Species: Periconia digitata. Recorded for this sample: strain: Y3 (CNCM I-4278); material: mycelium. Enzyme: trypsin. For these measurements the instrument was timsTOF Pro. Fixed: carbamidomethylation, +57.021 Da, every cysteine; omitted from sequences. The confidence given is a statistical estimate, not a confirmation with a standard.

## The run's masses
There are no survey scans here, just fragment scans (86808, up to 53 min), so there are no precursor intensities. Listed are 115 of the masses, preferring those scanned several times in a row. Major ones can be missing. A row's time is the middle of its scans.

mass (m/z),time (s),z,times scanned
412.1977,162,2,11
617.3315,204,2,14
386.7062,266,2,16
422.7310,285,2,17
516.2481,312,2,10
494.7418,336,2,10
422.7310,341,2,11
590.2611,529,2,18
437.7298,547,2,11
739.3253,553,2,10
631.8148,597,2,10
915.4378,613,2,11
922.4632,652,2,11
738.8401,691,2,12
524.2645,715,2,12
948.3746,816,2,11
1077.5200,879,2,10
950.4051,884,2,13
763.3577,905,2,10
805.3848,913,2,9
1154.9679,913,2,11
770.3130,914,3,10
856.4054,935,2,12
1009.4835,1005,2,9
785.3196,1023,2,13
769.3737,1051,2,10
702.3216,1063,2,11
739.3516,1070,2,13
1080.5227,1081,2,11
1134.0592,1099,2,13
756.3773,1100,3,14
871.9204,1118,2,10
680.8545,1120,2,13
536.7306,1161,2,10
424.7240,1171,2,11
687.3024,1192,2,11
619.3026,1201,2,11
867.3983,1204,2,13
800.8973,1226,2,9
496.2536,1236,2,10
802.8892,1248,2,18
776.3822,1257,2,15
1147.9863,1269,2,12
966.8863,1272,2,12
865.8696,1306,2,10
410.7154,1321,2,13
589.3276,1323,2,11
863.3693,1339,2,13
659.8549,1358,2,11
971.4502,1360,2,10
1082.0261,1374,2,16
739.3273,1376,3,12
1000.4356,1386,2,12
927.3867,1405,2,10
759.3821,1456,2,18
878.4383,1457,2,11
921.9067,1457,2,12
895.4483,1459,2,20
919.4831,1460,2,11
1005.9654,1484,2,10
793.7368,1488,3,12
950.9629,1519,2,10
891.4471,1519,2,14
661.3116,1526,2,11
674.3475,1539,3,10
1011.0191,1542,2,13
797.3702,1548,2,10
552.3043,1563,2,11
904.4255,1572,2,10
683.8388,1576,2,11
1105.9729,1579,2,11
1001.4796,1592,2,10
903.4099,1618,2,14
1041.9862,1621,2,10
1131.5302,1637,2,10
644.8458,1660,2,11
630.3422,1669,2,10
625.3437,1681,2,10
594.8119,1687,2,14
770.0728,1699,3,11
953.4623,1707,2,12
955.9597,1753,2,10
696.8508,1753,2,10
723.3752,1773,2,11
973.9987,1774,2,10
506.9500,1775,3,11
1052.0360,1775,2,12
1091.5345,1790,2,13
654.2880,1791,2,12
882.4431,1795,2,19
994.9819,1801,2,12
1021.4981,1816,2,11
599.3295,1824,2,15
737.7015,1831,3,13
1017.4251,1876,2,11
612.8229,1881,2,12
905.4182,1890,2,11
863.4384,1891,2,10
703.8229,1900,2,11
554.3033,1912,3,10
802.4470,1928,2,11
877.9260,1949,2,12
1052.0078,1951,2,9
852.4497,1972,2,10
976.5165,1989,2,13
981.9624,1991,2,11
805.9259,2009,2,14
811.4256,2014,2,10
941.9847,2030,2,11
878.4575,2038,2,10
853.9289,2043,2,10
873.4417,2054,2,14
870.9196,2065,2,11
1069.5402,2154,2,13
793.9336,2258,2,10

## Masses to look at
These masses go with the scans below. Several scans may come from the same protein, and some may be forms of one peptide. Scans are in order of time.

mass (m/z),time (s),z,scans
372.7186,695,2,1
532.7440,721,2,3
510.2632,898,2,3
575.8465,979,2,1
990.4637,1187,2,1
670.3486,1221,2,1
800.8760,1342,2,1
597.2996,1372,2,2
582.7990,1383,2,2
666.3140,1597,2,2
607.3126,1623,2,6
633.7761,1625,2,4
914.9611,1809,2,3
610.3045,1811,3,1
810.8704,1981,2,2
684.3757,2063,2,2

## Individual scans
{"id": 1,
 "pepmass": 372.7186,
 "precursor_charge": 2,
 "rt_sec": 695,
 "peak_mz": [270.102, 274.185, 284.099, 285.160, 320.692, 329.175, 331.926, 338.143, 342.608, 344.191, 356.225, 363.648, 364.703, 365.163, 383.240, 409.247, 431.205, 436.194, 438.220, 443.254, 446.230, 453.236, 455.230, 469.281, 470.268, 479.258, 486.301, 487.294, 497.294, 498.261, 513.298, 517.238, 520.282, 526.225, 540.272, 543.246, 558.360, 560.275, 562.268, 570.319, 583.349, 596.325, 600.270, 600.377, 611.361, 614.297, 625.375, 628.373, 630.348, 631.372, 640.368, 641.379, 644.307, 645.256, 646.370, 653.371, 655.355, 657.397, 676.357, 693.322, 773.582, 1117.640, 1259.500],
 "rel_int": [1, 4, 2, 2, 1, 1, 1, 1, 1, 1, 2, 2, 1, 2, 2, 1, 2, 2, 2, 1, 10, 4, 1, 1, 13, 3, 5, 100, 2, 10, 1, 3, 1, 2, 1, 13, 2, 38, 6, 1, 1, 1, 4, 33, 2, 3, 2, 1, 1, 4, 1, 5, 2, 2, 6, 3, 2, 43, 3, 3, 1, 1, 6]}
Candidates, best first: {"SGLNVVR": "90%"}
Protein: Pyruvate kinase (PDIGIT_LOCUS9029, A0A9W4UGU4)
Matched peaks:
274.185 y2+
487.294 y4+
600.377 y5+
657.397 y6+
570.319 b6+
356.225 y3-NH3+
469.281 y4-H2O+
470.268 y4-NH3+
583.349 y5-NH3+
640.368 y6-NH3+
320.692 y6-NH3++

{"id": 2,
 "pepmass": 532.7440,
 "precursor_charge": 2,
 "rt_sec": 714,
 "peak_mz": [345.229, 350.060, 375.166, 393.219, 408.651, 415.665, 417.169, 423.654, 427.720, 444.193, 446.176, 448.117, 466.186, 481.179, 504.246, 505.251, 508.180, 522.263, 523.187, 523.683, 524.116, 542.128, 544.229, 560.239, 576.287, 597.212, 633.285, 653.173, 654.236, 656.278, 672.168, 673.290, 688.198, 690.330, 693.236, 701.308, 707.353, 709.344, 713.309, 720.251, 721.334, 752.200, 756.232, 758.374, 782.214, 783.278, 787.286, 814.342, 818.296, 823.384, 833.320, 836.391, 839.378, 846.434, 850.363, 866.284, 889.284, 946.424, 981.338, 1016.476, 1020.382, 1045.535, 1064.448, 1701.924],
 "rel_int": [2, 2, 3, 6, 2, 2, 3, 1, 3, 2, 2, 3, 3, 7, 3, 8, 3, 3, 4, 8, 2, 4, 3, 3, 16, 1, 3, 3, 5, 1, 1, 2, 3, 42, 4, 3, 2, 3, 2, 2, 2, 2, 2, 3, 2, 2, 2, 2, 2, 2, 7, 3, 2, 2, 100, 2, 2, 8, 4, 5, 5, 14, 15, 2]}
Candidates, best first: {"TLCNACGLR": "99%"}
Protein: White collar-2 (PDIGIT_LOCUS1591, A0A9W4U558)
Matched peaks:
505.251 y4+
576.287 y5+
690.330 y6+
850.363 y7+
375.166 b3+
560.239 b5+
417.169 y7-NH3++
946.424 y8-NH3+

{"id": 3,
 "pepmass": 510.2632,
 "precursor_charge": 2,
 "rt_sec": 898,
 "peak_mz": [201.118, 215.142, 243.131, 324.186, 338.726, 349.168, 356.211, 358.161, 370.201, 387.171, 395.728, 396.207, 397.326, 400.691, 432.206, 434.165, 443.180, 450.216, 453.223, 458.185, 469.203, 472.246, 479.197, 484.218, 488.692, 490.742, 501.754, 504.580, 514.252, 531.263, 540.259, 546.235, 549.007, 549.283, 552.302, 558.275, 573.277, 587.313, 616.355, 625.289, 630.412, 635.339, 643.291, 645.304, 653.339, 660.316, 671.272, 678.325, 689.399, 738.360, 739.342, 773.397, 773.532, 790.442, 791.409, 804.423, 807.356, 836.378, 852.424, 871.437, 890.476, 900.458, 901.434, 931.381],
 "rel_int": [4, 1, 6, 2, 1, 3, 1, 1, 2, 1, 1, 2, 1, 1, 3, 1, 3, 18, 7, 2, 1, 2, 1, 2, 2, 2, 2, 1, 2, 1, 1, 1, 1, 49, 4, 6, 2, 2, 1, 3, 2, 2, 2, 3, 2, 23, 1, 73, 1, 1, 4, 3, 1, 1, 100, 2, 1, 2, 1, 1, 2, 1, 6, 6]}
Candidates, best first: {"EVLEVTDSK": "99%"}
Protein: Pyruvate kinase (PDIGIT_LOCUS9029, A0A9W4UGU4)
Matched peaks:
349.168 y3+
450.216 y4+
549.283 y5+
678.325 y6+
791.409 y7+
396.207 y7++
890.476 y8+
432.206 y4-H2O+
660.316 y6-H2O+
773.397 y7-H2O+
324.186 b3-H2O+
552.302 b5-H2O+
653.339 b6-H2O+
501.754 p-NH3++
243.131 LE internal

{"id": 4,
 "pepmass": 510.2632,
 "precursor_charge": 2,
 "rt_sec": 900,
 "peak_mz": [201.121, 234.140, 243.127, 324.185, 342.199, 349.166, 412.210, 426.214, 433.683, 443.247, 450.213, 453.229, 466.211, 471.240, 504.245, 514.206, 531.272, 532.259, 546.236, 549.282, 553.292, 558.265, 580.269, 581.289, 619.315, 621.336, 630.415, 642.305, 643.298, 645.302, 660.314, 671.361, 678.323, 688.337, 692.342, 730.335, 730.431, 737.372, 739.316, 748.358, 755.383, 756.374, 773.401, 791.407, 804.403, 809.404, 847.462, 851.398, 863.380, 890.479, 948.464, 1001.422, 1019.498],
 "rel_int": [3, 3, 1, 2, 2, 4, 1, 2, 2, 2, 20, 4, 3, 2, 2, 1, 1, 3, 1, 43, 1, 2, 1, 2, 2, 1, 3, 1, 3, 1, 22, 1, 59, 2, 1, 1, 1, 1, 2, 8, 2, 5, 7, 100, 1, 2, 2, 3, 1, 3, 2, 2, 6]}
Same precursor as scan 3 and at about the same time. Recurring here: that scan's y3+, y4+, y5+, y6+, y7+ and y8+.
Candidates, best first: {"EVLEVTDSK": "99%"}
Protein: Pyruvate kinase (PDIGIT_LOCUS9029, A0A9W4UGU4)
Matched peaks:
234.140 y2+
349.166 y3+
450.213 y4+
549.282 y5+
678.323 y6+
791.407 y7+
890.479 y8+
342.199 b3+
471.240 b4+
531.272 y5-H2O+
532.259 y5-NH3+
660.314 y6-H2O+
773.401 y7-H2O+
324.185 b3-H2O+
453.229 b4-H2O+
201.121 a2+
443.247 a4+

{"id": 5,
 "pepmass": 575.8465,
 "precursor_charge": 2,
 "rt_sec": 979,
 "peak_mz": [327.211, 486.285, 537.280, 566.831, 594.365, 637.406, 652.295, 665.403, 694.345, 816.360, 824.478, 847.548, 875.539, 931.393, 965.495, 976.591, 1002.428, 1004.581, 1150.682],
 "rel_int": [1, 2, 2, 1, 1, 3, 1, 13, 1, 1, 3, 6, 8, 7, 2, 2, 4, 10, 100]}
Candidates, best first: {"GLRPIGAPLEK": "99%"}
Protein: Uncharacterized protein (PDIGIT_LOCUS9424, A0A9W4ULA5)
Matched peaks:
486.285 y4+
824.478 y8+
327.211 b3+
594.365 b6+
665.403 b7+
875.539 b9+
1004.581 b10+
637.406 a7+
847.548 a9+
976.591 a10+
1150.682 p+

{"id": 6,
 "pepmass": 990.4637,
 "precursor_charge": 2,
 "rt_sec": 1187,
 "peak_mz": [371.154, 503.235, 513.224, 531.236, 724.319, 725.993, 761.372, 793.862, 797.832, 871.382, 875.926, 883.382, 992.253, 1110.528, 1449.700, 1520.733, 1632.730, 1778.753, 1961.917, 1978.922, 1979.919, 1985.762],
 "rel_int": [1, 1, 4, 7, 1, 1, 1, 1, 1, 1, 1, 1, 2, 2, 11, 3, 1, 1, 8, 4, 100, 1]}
Candidates, best first: {"ETTGAAPNQYNESETLVR": "60%"}
Protein: Vacuolar protein sorting 26 (PDIGIT_LOCUS615, A0A9W4XPA0), if the peptide is right
Matched peaks:
1110.528 y9+
1449.700 y12+
1520.733 y13+
531.236 b6+
371.154 b4-H2O+
513.224 b6-H2O+
724.319 b8-H2O+
1979.919 p+

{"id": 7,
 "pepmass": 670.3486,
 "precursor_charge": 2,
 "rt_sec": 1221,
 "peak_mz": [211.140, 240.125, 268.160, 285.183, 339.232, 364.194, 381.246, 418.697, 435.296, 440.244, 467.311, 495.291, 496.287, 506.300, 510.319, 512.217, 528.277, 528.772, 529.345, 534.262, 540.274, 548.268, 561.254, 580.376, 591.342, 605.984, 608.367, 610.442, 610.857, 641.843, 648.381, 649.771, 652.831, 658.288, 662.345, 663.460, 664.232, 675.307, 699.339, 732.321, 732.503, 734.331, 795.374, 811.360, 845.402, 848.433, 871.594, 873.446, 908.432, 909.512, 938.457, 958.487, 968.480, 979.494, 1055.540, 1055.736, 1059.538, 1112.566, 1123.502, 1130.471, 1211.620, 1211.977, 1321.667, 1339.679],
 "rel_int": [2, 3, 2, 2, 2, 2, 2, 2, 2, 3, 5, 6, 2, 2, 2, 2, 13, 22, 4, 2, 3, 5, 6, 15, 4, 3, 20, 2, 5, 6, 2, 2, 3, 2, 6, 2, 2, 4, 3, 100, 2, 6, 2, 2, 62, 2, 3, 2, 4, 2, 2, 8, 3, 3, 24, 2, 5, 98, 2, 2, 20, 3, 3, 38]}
Candidates, best first: {"GAVGPLLGNQEER": "99%"}
Protein: Uncharacterized protein (PDIGIT_LOCUS9424, A0A9W4ULA5)
Matched peaks:
561.254 y4+
675.307 y5+
732.321 y6+
845.402 y7+
958.487 y8+
1055.540 y9+
528.277 y9++
1112.566 y10+
1211.620 y11+
641.843 y12++
495.291 b6+
608.367 b7+
658.288 y5-NH3+
548.268 y10-NH3++
364.194 b5-H2O+
580.376 a7+
1339.679 p+
381.246 GPLL internal

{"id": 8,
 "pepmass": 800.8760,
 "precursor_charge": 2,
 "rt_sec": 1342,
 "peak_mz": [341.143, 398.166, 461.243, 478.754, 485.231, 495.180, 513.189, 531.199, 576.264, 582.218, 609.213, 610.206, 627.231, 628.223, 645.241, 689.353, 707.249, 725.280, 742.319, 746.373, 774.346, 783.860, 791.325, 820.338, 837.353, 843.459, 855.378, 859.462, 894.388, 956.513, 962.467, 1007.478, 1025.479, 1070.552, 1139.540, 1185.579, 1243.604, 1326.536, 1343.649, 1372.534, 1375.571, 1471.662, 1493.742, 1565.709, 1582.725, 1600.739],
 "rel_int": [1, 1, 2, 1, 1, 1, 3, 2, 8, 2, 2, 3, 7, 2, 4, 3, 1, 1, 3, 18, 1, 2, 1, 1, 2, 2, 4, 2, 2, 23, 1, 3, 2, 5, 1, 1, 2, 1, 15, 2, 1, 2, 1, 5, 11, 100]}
Candidates, best first: {"EQTGDNPLGLDQTGR": "99%"}
Protein: Uncharacterized protein (PDIGIT_LOCUS9424, A0A9W4ULA5)
Matched peaks:
461.243 y4+
576.264 y5+
689.353 y6+
746.373 y7+
859.462 y8+
956.513 y9+
478.754 y9++
1070.552 y10+
1185.579 y11+
1343.649 y13+
531.199 b5+
645.241 b6+
855.378 b8+
1025.479 b10+
341.143 b3-H2O+
398.166 b4-H2O+
513.189 b5-H2O+
627.231 b6-H2O+
628.223 b6-NH3+
725.280 b7-NH3+
837.353 b8-H2O+
894.388 b9-H2O+
1007.478 b10-H2O+
1600.739 p+

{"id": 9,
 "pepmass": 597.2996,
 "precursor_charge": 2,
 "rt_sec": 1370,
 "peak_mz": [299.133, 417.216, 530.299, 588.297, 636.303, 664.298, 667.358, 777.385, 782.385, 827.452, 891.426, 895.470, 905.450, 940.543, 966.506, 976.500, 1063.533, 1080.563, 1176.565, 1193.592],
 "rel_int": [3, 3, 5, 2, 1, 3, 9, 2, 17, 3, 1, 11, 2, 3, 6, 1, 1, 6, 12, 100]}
Candidates, best first: {"(ac)-ANALDHLNAGR": "99%"}
Protein: Pyruvate kinase (PDIGIT_LOCUS9029, A0A9W4UGU4)
Matched peaks:
417.216 y4+
530.299 y5+
667.358 y6+
782.385 y7+
895.470 y8+
966.506 y9+
299.133 b3+
664.298 b6+
777.385 b7+
891.426 b8+
636.303 a6+
588.297 p-H2O++
1193.592 p+

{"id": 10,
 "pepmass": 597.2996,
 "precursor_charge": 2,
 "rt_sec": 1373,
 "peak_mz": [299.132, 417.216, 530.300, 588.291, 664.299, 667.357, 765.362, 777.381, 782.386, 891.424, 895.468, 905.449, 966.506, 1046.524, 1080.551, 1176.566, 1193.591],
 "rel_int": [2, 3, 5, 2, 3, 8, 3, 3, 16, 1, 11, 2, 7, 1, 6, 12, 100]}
Same precursor as scan 9 and at about the same time. Recurring here: scan 9's b7+, b8+, y4+, y5+, y6+, y7+, y8+ and y9+.
Candidates, best first: {"(ac)-ANALDHLNAGR": "99%"}
Protein: Pyruvate kinase (PDIGIT_LOCUS9029, A0A9W4UGU4)
Matched peaks:
417.216 y4+
530.300 y5+
667.357 y6+
782.386 y7+
895.468 y8+
966.506 y9+
1080.551 y10+
299.132 b3+
664.299 b6+
777.381 b7+
891.424 b8+
765.362 y7-NH3+
588.291 p-H2O++
1193.591 p+

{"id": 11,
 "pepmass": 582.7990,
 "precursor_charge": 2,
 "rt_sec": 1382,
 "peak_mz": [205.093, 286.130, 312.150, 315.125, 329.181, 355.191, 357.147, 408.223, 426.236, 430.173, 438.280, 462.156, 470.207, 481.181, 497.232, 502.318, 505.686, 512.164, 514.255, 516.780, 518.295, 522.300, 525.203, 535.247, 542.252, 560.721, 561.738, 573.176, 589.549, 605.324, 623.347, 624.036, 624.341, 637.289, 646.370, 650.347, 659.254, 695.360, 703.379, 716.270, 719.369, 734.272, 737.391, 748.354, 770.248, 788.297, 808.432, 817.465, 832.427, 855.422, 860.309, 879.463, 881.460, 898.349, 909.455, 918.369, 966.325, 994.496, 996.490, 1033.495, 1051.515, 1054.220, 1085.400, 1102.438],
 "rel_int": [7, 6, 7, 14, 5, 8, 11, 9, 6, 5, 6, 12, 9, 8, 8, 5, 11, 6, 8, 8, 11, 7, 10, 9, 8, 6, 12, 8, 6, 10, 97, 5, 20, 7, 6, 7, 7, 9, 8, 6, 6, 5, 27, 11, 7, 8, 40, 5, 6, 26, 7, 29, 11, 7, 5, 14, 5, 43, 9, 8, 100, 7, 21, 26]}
Candidates, best first: {"IGDAANPLLHGS": "99%"}
Protein: Transcription initiation factor IIB (PDIGIT_LOCUS13215, A0A9W4US07)
Matched peaks:
623.347 y6+
737.391 y7+
808.432 y8+
879.463 y9+
994.496 y10+
1051.515 y11+
542.252 b6+
1033.495 y11-H2O+

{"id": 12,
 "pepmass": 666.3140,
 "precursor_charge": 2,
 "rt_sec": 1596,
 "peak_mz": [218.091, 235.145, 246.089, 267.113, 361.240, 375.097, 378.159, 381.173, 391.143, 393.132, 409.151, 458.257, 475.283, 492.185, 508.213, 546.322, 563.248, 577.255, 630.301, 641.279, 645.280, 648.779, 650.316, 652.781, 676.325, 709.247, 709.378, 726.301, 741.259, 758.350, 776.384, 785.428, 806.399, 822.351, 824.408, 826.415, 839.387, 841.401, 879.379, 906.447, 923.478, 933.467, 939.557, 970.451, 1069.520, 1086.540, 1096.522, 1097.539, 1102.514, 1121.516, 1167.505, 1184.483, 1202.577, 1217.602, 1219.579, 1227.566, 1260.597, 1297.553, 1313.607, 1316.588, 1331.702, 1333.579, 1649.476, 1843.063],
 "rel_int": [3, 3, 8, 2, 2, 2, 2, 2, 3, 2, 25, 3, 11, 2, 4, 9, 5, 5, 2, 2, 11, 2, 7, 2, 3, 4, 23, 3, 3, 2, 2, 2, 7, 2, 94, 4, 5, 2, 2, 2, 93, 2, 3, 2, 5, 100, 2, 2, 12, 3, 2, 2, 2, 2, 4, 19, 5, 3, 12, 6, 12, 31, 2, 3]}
Candidates, best first: {"NMYVDYANITK": "99%"}
Protein: Pyruvate kinase (PDIGIT_LOCUS9029, A0A9W4UGU4)
Matched peaks:
361.240 y3+
475.283 y4+
546.322 y5+
709.378 y6+
824.408 y7+
923.478 y8+
1086.540 y9+
246.089 b2+
409.151 b3+
508.213 b4+
458.257 y4-NH3+
806.399 y7-H2O+
906.447 y8-NH3+
1069.520 y9-NH3+
391.143 b3-H2O+
1167.505 b10-H2O+
218.091 a2+

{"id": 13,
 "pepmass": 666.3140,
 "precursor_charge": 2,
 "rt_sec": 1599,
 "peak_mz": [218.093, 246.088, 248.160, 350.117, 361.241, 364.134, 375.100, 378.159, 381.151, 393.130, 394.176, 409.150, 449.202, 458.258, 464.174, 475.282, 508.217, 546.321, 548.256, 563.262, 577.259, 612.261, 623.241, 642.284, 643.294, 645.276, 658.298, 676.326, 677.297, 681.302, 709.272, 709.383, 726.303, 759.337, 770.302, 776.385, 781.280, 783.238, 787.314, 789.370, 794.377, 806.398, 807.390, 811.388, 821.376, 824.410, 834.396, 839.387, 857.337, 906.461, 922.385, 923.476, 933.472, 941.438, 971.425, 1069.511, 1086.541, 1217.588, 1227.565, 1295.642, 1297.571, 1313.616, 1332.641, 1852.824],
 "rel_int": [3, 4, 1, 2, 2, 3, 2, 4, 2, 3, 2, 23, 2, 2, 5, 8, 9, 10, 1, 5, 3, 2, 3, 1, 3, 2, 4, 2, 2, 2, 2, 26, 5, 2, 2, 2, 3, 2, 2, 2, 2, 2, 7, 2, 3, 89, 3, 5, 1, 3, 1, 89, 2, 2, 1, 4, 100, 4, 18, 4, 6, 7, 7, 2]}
Same precursor as scan 12 and at about the same time. The peaks in common include scan 12's b4+, y3+, y4+, y5+, y6+, y7+, y8+ and y9+.
Candidates, best first: {"NMYVDYANITK": "99%"}
Protein: Pyruvate kinase (PDIGIT_LOCUS9029, A0A9W4UGU4)
Matched peaks:
248.160 y2+
361.241 y3+
475.282 y4+
546.321 y5+
709.383 y6+
824.410 y7+
923.476 y8+
1086.541 y9+
1217.588 y10+
246.088 b2+
409.150 b3+
508.217 b4+
623.241 b5+
857.337 b7+
458.258 y4-NH3+
806.398 y7-H2O+
807.390 y7-NH3+
906.461 y8-NH3+
1069.511 y9-NH3+
218.093 a2+
381.151 a3+
394.176 MYV internal
449.202 VDYA internal
464.174 DYAN internal

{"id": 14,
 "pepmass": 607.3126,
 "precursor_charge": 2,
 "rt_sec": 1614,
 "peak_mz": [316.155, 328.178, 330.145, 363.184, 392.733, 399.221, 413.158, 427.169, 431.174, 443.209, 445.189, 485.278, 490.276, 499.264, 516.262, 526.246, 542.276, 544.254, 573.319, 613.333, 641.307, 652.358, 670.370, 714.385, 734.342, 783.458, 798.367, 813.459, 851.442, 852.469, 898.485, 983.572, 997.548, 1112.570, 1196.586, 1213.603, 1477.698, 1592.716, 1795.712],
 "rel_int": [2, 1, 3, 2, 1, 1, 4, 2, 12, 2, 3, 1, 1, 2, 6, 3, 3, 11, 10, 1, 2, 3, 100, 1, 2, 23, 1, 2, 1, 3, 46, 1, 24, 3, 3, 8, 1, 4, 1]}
Candidates, best first: {"TDVDLPPLSEK": "99%"}
Protein: Pyruvate kinase (PDIGIT_LOCUS9029, A0A9W4UGU4)
Matched peaks:
363.184 y3+
573.319 y5+
670.370 y6+
783.458 y7+
898.485 y8+
997.548 y9+
1112.570 y10+
431.174 b4+
544.254 b5+
641.307 b6+
851.442 b8+
652.358 y6-H2O+
490.276 y9-H2O++
413.158 b4-H2O+
526.246 b5-H2O+
516.262 a5+
443.209 DVDL internal

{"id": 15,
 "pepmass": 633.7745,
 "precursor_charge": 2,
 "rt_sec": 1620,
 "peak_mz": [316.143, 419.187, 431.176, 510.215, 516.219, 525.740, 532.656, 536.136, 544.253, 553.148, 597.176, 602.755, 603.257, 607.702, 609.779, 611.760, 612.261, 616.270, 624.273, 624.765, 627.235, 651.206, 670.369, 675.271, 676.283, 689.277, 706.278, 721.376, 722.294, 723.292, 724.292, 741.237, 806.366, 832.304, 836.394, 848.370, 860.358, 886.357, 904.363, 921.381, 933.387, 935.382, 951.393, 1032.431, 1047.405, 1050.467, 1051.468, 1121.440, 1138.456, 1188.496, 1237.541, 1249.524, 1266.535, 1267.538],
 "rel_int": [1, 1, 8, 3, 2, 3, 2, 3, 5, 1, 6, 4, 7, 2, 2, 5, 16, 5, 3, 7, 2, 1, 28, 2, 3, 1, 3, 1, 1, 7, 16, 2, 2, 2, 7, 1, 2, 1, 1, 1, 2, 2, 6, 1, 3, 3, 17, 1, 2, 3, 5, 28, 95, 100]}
Candidates, best first: {"TDVDLPPLSEK + an iron(III) ion in place of three protons (+52.911 Da) (site open)": "40%"}
Protein: Pyruvate kinase (PDIGIT_LOCUS9029, A0A9W4UGU4), if the peptide is right
Matched peaks:
670.369 y6+
951.393 y8+
1050.467 y9+
525.740 y9++
597.176 b5+
904.363 b8+
933.387 y8-H2O+
886.357 b8-H2O+
624.765 p-H2O++
1266.535 p+
1267.538 p+ iso1

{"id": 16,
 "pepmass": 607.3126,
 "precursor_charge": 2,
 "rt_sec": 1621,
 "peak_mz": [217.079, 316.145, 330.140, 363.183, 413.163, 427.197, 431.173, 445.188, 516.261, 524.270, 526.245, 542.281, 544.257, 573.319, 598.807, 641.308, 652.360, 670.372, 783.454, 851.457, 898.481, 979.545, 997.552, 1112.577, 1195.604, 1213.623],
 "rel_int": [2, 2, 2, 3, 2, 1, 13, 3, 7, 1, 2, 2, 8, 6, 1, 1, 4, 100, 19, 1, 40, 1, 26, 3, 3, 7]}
The same precursor as scan 14 and at about the same time. Shared peaks include that scan's b6+, y3+, y5+, y6+, y7+, y8+, y9+ and y10+.
Candidates, best first: {"TDVDLPPLSEK": "99%"}
Protein: Pyruvate kinase (PDIGIT_LOCUS9029, A0A9W4UGU4)
Matched peaks:
363.183 y3+
573.319 y5+
670.372 y6+
783.454 y7+
898.481 y8+
997.552 y9+
1112.577 y10+
217.079 b2+
316.145 b3+
431.173 b4+
544.257 b5+
641.308 b6+
652.360 y6-H2O+
979.545 y9-H2O+
413.163 b4-H2O+
526.245 b5-H2O+
516.261 a5+
598.807 p-NH3++
1213.623 p+
524.270 PPLSE internal

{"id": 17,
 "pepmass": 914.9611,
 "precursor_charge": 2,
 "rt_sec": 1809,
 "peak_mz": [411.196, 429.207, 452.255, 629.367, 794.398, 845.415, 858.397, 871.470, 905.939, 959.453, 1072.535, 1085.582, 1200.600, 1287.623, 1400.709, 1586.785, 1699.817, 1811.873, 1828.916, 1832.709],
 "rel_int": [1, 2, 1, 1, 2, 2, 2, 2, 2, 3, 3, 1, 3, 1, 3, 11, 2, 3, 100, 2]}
Candidates, best first: {"IEWLSQLNTEYHPAK": "99%"}
Protein: Pyruvate kinase (PDIGIT_LOCUS9029, A0A9W4UGU4)
Matched peaks:
452.255 y4+
845.415 y7+
959.453 y8+
1072.535 y9+
1200.600 y10+
1287.623 y11+
1400.709 y12+
1586.785 y13+
429.207 b3+
411.196 b3-H2O+
905.939 p-H2O++
1828.916 p+

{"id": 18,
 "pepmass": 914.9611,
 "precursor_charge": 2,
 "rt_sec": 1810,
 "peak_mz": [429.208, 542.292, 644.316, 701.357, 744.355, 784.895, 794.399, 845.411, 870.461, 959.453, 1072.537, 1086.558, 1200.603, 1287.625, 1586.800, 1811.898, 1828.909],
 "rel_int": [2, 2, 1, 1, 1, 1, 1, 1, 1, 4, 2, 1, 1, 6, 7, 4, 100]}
The same precursor as scan 17 and at about the same time. Shared peaks include scan 17's b3+, y7+, y8+, y9+, y10+, y11+ and y13+.
Candidates, best first: {"IEWLSQLNTEYHPAK": "99%"}
Protein: Pyruvate kinase (PDIGIT_LOCUS9029, A0A9W4UGU4)
Matched peaks:
744.355 y6+
845.411 y7+
959.453 y8+
1072.537 y9+
1200.603 y10+
1287.625 y11+
644.316 y11++
1586.800 y13+
429.208 b3+
542.292 b4+
870.461 b7+
784.895 y13-H2O++
1828.909 p+

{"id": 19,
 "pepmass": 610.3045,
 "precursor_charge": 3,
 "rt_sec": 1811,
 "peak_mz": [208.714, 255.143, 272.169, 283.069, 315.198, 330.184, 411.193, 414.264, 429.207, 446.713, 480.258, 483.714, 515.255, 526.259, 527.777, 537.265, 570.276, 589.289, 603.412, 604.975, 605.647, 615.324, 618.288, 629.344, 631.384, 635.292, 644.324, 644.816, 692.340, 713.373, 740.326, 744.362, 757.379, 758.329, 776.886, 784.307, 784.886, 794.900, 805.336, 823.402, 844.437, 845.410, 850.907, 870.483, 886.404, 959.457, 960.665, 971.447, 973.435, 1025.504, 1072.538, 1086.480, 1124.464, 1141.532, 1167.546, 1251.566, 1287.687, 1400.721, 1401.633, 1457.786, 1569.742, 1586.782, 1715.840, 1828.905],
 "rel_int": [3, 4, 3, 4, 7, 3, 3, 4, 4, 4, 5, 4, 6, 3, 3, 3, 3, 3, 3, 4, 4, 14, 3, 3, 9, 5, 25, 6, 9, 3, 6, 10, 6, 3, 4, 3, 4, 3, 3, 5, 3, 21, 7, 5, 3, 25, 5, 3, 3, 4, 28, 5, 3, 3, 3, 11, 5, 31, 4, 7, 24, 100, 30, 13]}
The same neutral mass as scan 17, at another charge and at about the same time. The peaks in common include scan 17's b3+, y7+, y8+, y9+, y12+ and y13+.
Candidates, best first: {"IEWLSQLNTEYHPAK": "99%"}
Protein: Pyruvate kinase (PDIGIT_LOCUS9029, A0A9W4UGU4)
Matched peaks:
315.198 y3+
615.324 y5+
744.362 y6+
845.410 y7+
959.457 y8+
1072.538 y9+
644.324 y11++
1400.721 y12+
1586.782 y13+
1715.840 y14+
429.207 b3+
757.379 b6+
870.483 b7+
527.777 y9-H2O++
692.340 y12-NH3++
1569.742 y13-NH3+
784.886 y13-H2O++
1828.905 p+

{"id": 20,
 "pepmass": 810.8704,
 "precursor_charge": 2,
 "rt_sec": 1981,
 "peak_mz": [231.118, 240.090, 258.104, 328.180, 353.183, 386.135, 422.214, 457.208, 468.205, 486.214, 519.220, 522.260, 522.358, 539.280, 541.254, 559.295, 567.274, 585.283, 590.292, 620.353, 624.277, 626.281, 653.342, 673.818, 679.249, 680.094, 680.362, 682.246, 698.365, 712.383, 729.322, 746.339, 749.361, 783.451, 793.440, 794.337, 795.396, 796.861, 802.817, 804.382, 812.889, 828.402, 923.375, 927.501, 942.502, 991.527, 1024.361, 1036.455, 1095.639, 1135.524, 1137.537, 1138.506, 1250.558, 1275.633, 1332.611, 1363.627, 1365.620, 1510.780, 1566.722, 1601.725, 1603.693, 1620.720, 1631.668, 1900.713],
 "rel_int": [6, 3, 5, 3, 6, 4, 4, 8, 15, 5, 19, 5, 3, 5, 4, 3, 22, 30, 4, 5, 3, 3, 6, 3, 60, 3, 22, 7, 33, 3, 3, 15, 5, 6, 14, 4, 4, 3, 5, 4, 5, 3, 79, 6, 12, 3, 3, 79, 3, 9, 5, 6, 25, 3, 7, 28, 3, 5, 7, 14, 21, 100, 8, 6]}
Candidates, best first: {"EQLDVILMCPDCK": "99%"}
Protein: Transcription initiation factor IIB (PDIGIT_LOCUS13215, A0A9W4US07)
Matched peaks:
519.220 y4+
679.249 y5+
923.375 y7+
1036.455 y8+
1135.524 y9+
1250.558 y10+
1363.627 y11+
746.339 y12++
258.104 b2+
486.214 b4+
585.283 b5+
698.365 b6+
942.502 b8+
673.818 y11-NH3++
353.183 b3-H2O+
468.205 b4-H2O+
567.274 b5-H2O+
680.362 b6-H2O+
793.440 b7-H2O+

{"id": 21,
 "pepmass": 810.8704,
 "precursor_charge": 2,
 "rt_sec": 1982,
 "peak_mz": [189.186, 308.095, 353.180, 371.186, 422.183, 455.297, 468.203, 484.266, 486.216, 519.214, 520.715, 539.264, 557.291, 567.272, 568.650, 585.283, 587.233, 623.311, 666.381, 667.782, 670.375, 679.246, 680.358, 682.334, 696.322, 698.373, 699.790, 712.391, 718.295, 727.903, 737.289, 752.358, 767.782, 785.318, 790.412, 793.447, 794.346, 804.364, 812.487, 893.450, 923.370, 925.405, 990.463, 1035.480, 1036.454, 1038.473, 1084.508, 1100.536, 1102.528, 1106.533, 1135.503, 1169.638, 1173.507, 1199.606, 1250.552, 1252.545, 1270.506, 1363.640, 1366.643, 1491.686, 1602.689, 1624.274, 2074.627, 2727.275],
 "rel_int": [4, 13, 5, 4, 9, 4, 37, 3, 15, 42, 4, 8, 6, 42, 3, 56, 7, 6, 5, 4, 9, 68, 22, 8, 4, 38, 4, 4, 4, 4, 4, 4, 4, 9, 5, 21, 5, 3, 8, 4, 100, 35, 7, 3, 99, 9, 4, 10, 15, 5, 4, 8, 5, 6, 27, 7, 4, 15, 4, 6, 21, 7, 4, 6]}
The same precursor as scan 20 and at about the same time. Shared peaks include that scan's b6+, y4+, y5+, y7+, y8+, y9+, y10+ and y11+.
Candidates, best first: {"EQLDVILMCPDCK": "99%"}
Protein: Transcription initiation factor IIB (PDIGIT_LOCUS13215, A0A9W4US07)
Matched peaks:
519.214 y4+
679.246 y5+
923.370 y7+
1036.454 y8+
1135.503 y9+
1250.552 y10+
1363.640 y11+
682.334 y11++
1491.686 y12+
371.186 b3+
486.216 b4+
585.283 b5+
698.373 b6+
1102.528 b9+
353.180 b3-H2O+
468.203 b4-H2O+
567.272 b5-H2O+
680.358 b6-H2O+
793.447 b7-H2O+
1084.508 b9-H2O+
557.291 a5+
670.375 a6+

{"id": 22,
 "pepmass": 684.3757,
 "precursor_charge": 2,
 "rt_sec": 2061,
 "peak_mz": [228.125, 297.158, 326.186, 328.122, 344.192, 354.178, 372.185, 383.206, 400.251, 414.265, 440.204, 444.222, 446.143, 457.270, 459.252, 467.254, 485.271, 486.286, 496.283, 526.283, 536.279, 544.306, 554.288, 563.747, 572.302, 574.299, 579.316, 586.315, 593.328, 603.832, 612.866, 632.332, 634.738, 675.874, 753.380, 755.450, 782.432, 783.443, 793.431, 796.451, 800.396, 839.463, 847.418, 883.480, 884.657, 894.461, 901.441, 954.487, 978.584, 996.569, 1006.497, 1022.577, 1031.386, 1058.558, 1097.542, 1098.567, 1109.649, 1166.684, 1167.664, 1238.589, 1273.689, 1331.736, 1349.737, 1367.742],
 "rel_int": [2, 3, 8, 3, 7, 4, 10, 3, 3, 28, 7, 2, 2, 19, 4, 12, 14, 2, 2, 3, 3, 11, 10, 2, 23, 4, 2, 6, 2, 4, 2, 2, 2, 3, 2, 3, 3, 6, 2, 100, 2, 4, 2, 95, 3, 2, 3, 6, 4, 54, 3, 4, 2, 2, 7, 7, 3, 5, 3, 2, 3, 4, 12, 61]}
Candidates, best first: {"GSGGLLSPLGDPLGK": "99%"}
Protein: Uncharacterized protein (PDIGIT_LOCUS9424, A0A9W4ULA5)
Matched peaks:
414.265 y4+
586.315 y6+
796.451 y8+
883.480 y9+
996.569 y10+
1109.649 y11+
1166.684 y12+
372.185 b5+
485.271 b6+
572.302 b7+
782.432 b9+
839.463 b10+
954.487 b11+
603.832 y13-NH3++
354.178 b5-H2O+
467.254 b6-H2O+
554.288 b7-H2O+
344.192 a5+
544.306 a7+
675.874 p-NH3++
1367.742 p+
593.328 PLGDPL internal

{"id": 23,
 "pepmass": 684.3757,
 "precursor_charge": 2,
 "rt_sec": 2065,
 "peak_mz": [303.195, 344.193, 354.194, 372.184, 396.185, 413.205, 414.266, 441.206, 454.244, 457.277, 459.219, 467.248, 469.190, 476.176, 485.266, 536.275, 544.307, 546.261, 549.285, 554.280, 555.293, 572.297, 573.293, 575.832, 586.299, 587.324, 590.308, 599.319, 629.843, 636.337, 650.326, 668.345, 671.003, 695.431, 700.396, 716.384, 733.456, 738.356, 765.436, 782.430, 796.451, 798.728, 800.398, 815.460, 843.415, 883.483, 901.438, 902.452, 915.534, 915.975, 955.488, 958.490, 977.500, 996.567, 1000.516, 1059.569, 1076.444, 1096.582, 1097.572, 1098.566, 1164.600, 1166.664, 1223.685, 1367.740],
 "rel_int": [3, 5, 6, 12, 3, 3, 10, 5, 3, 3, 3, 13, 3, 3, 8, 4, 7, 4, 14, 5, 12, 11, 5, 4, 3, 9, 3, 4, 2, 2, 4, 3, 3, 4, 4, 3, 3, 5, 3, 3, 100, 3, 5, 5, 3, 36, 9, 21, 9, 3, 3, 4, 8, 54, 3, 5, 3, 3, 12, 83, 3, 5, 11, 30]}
The same precursor as scan 22 and at about the same time. Shared peaks include that scan's b6+, b7+, b9+, y4+, y8+, y9+, y10+ and y12+.
Candidates, best first: {"GSGGLLSPLGDPLGK": "99%"}
Protein: Uncharacterized protein (PDIGIT_LOCUS9424, A0A9W4ULA5)
Matched peaks:
414.266 y4+
796.451 y8+
883.483 y9+
996.567 y10+
1166.664 y12+
1223.685 y13+
372.184 b5+
485.266 b6+
572.297 b7+
782.430 b9+
1367.740 p+

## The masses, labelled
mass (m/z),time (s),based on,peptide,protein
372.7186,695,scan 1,SGLNVVR,Pyruvate kinase (A0A9W4UGU4)
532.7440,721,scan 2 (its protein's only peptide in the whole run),TLCNACGLR,White collar-2 (A0A9W4U558) (rests on one peptide)
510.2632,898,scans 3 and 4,EVLEVTDSK,Pyruvate kinase (A0A9W4UGU4)
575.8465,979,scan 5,GLRPIGAPLEK,Uncharacterized protein (A0A9W4ULA5)
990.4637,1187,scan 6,ETTGAAPNQYNESETLVR (uncertain),"Vacuolar protein sorting 26 (A0A9W4XPA0), if the peptide is right"
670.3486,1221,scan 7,GAVGPLLGNQEER,Uncharacterized protein (A0A9W4ULA5)
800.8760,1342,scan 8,EQTGDNPLGLDQTGR,Uncharacterized protein (A0A9W4ULA5)
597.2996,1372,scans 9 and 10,(ac)-ANALDHLNAGR,Pyruvate kinase (A0A9W4UGU4)
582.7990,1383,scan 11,IGDAANPLLHGS,Transcription initiation factor IIB (A0A9W4US07)
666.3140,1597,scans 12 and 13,NMYVDYANITK,Pyruvate kinase (A0A9W4UGU4)
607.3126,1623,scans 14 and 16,TDVDLPPLSEK,Pyruvate kinase (A0A9W4UGU4)
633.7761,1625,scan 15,"TDVDLPPLSEK plus an iron(III) ion in place of three protons (+52.911 Da), site not determined (only a guess)","Pyruvate kinase (A0A9W4UGU4), if the peptide is right"
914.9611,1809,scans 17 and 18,IEWLSQLNTEYHPAK,Pyruvate kinase (A0A9W4UGU4)
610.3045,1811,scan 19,IEWLSQLNTEYHPAK,Pyruvate kinase (A0A9W4UGU4)
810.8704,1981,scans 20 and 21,EQLDVILMCPDCK,Transcription initiation factor IIB (A0A9W4US07)
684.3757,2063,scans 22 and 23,GSGGLLSPLGDPLGK,Uncharacterized protein (A0A9W4ULA5)

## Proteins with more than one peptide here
- Scans 1, 3, 4, 9, 10, 12, 13, 14, 16, 17, 18 and 19: 6 peptides of Pyruvate kinase (PDIGIT_LOCUS9029, A0A9W4UGU4). These scans cover residues 2-12, 15-29, 56-62, 138-148, 166-174 and 197-207 of its 527 residues. Scan 15 may belong here too.
- Scans 5, 7, 8, 22 and 23: 4 peptides of Uncharacterized protein (PDIGIT_LOCUS9424, A0A9W4ULA5). These scans cover residues 27-41, 46-56, 71-83 and 106-120 of its 126 residues.
- Scans 11, 20 and 21: 2 peptides of Transcription initiation factor IIB (PDIGIT_LOCUS13215, A0A9W4US07). These scans cover residues 31-43 and 92-103 of its 364 residues.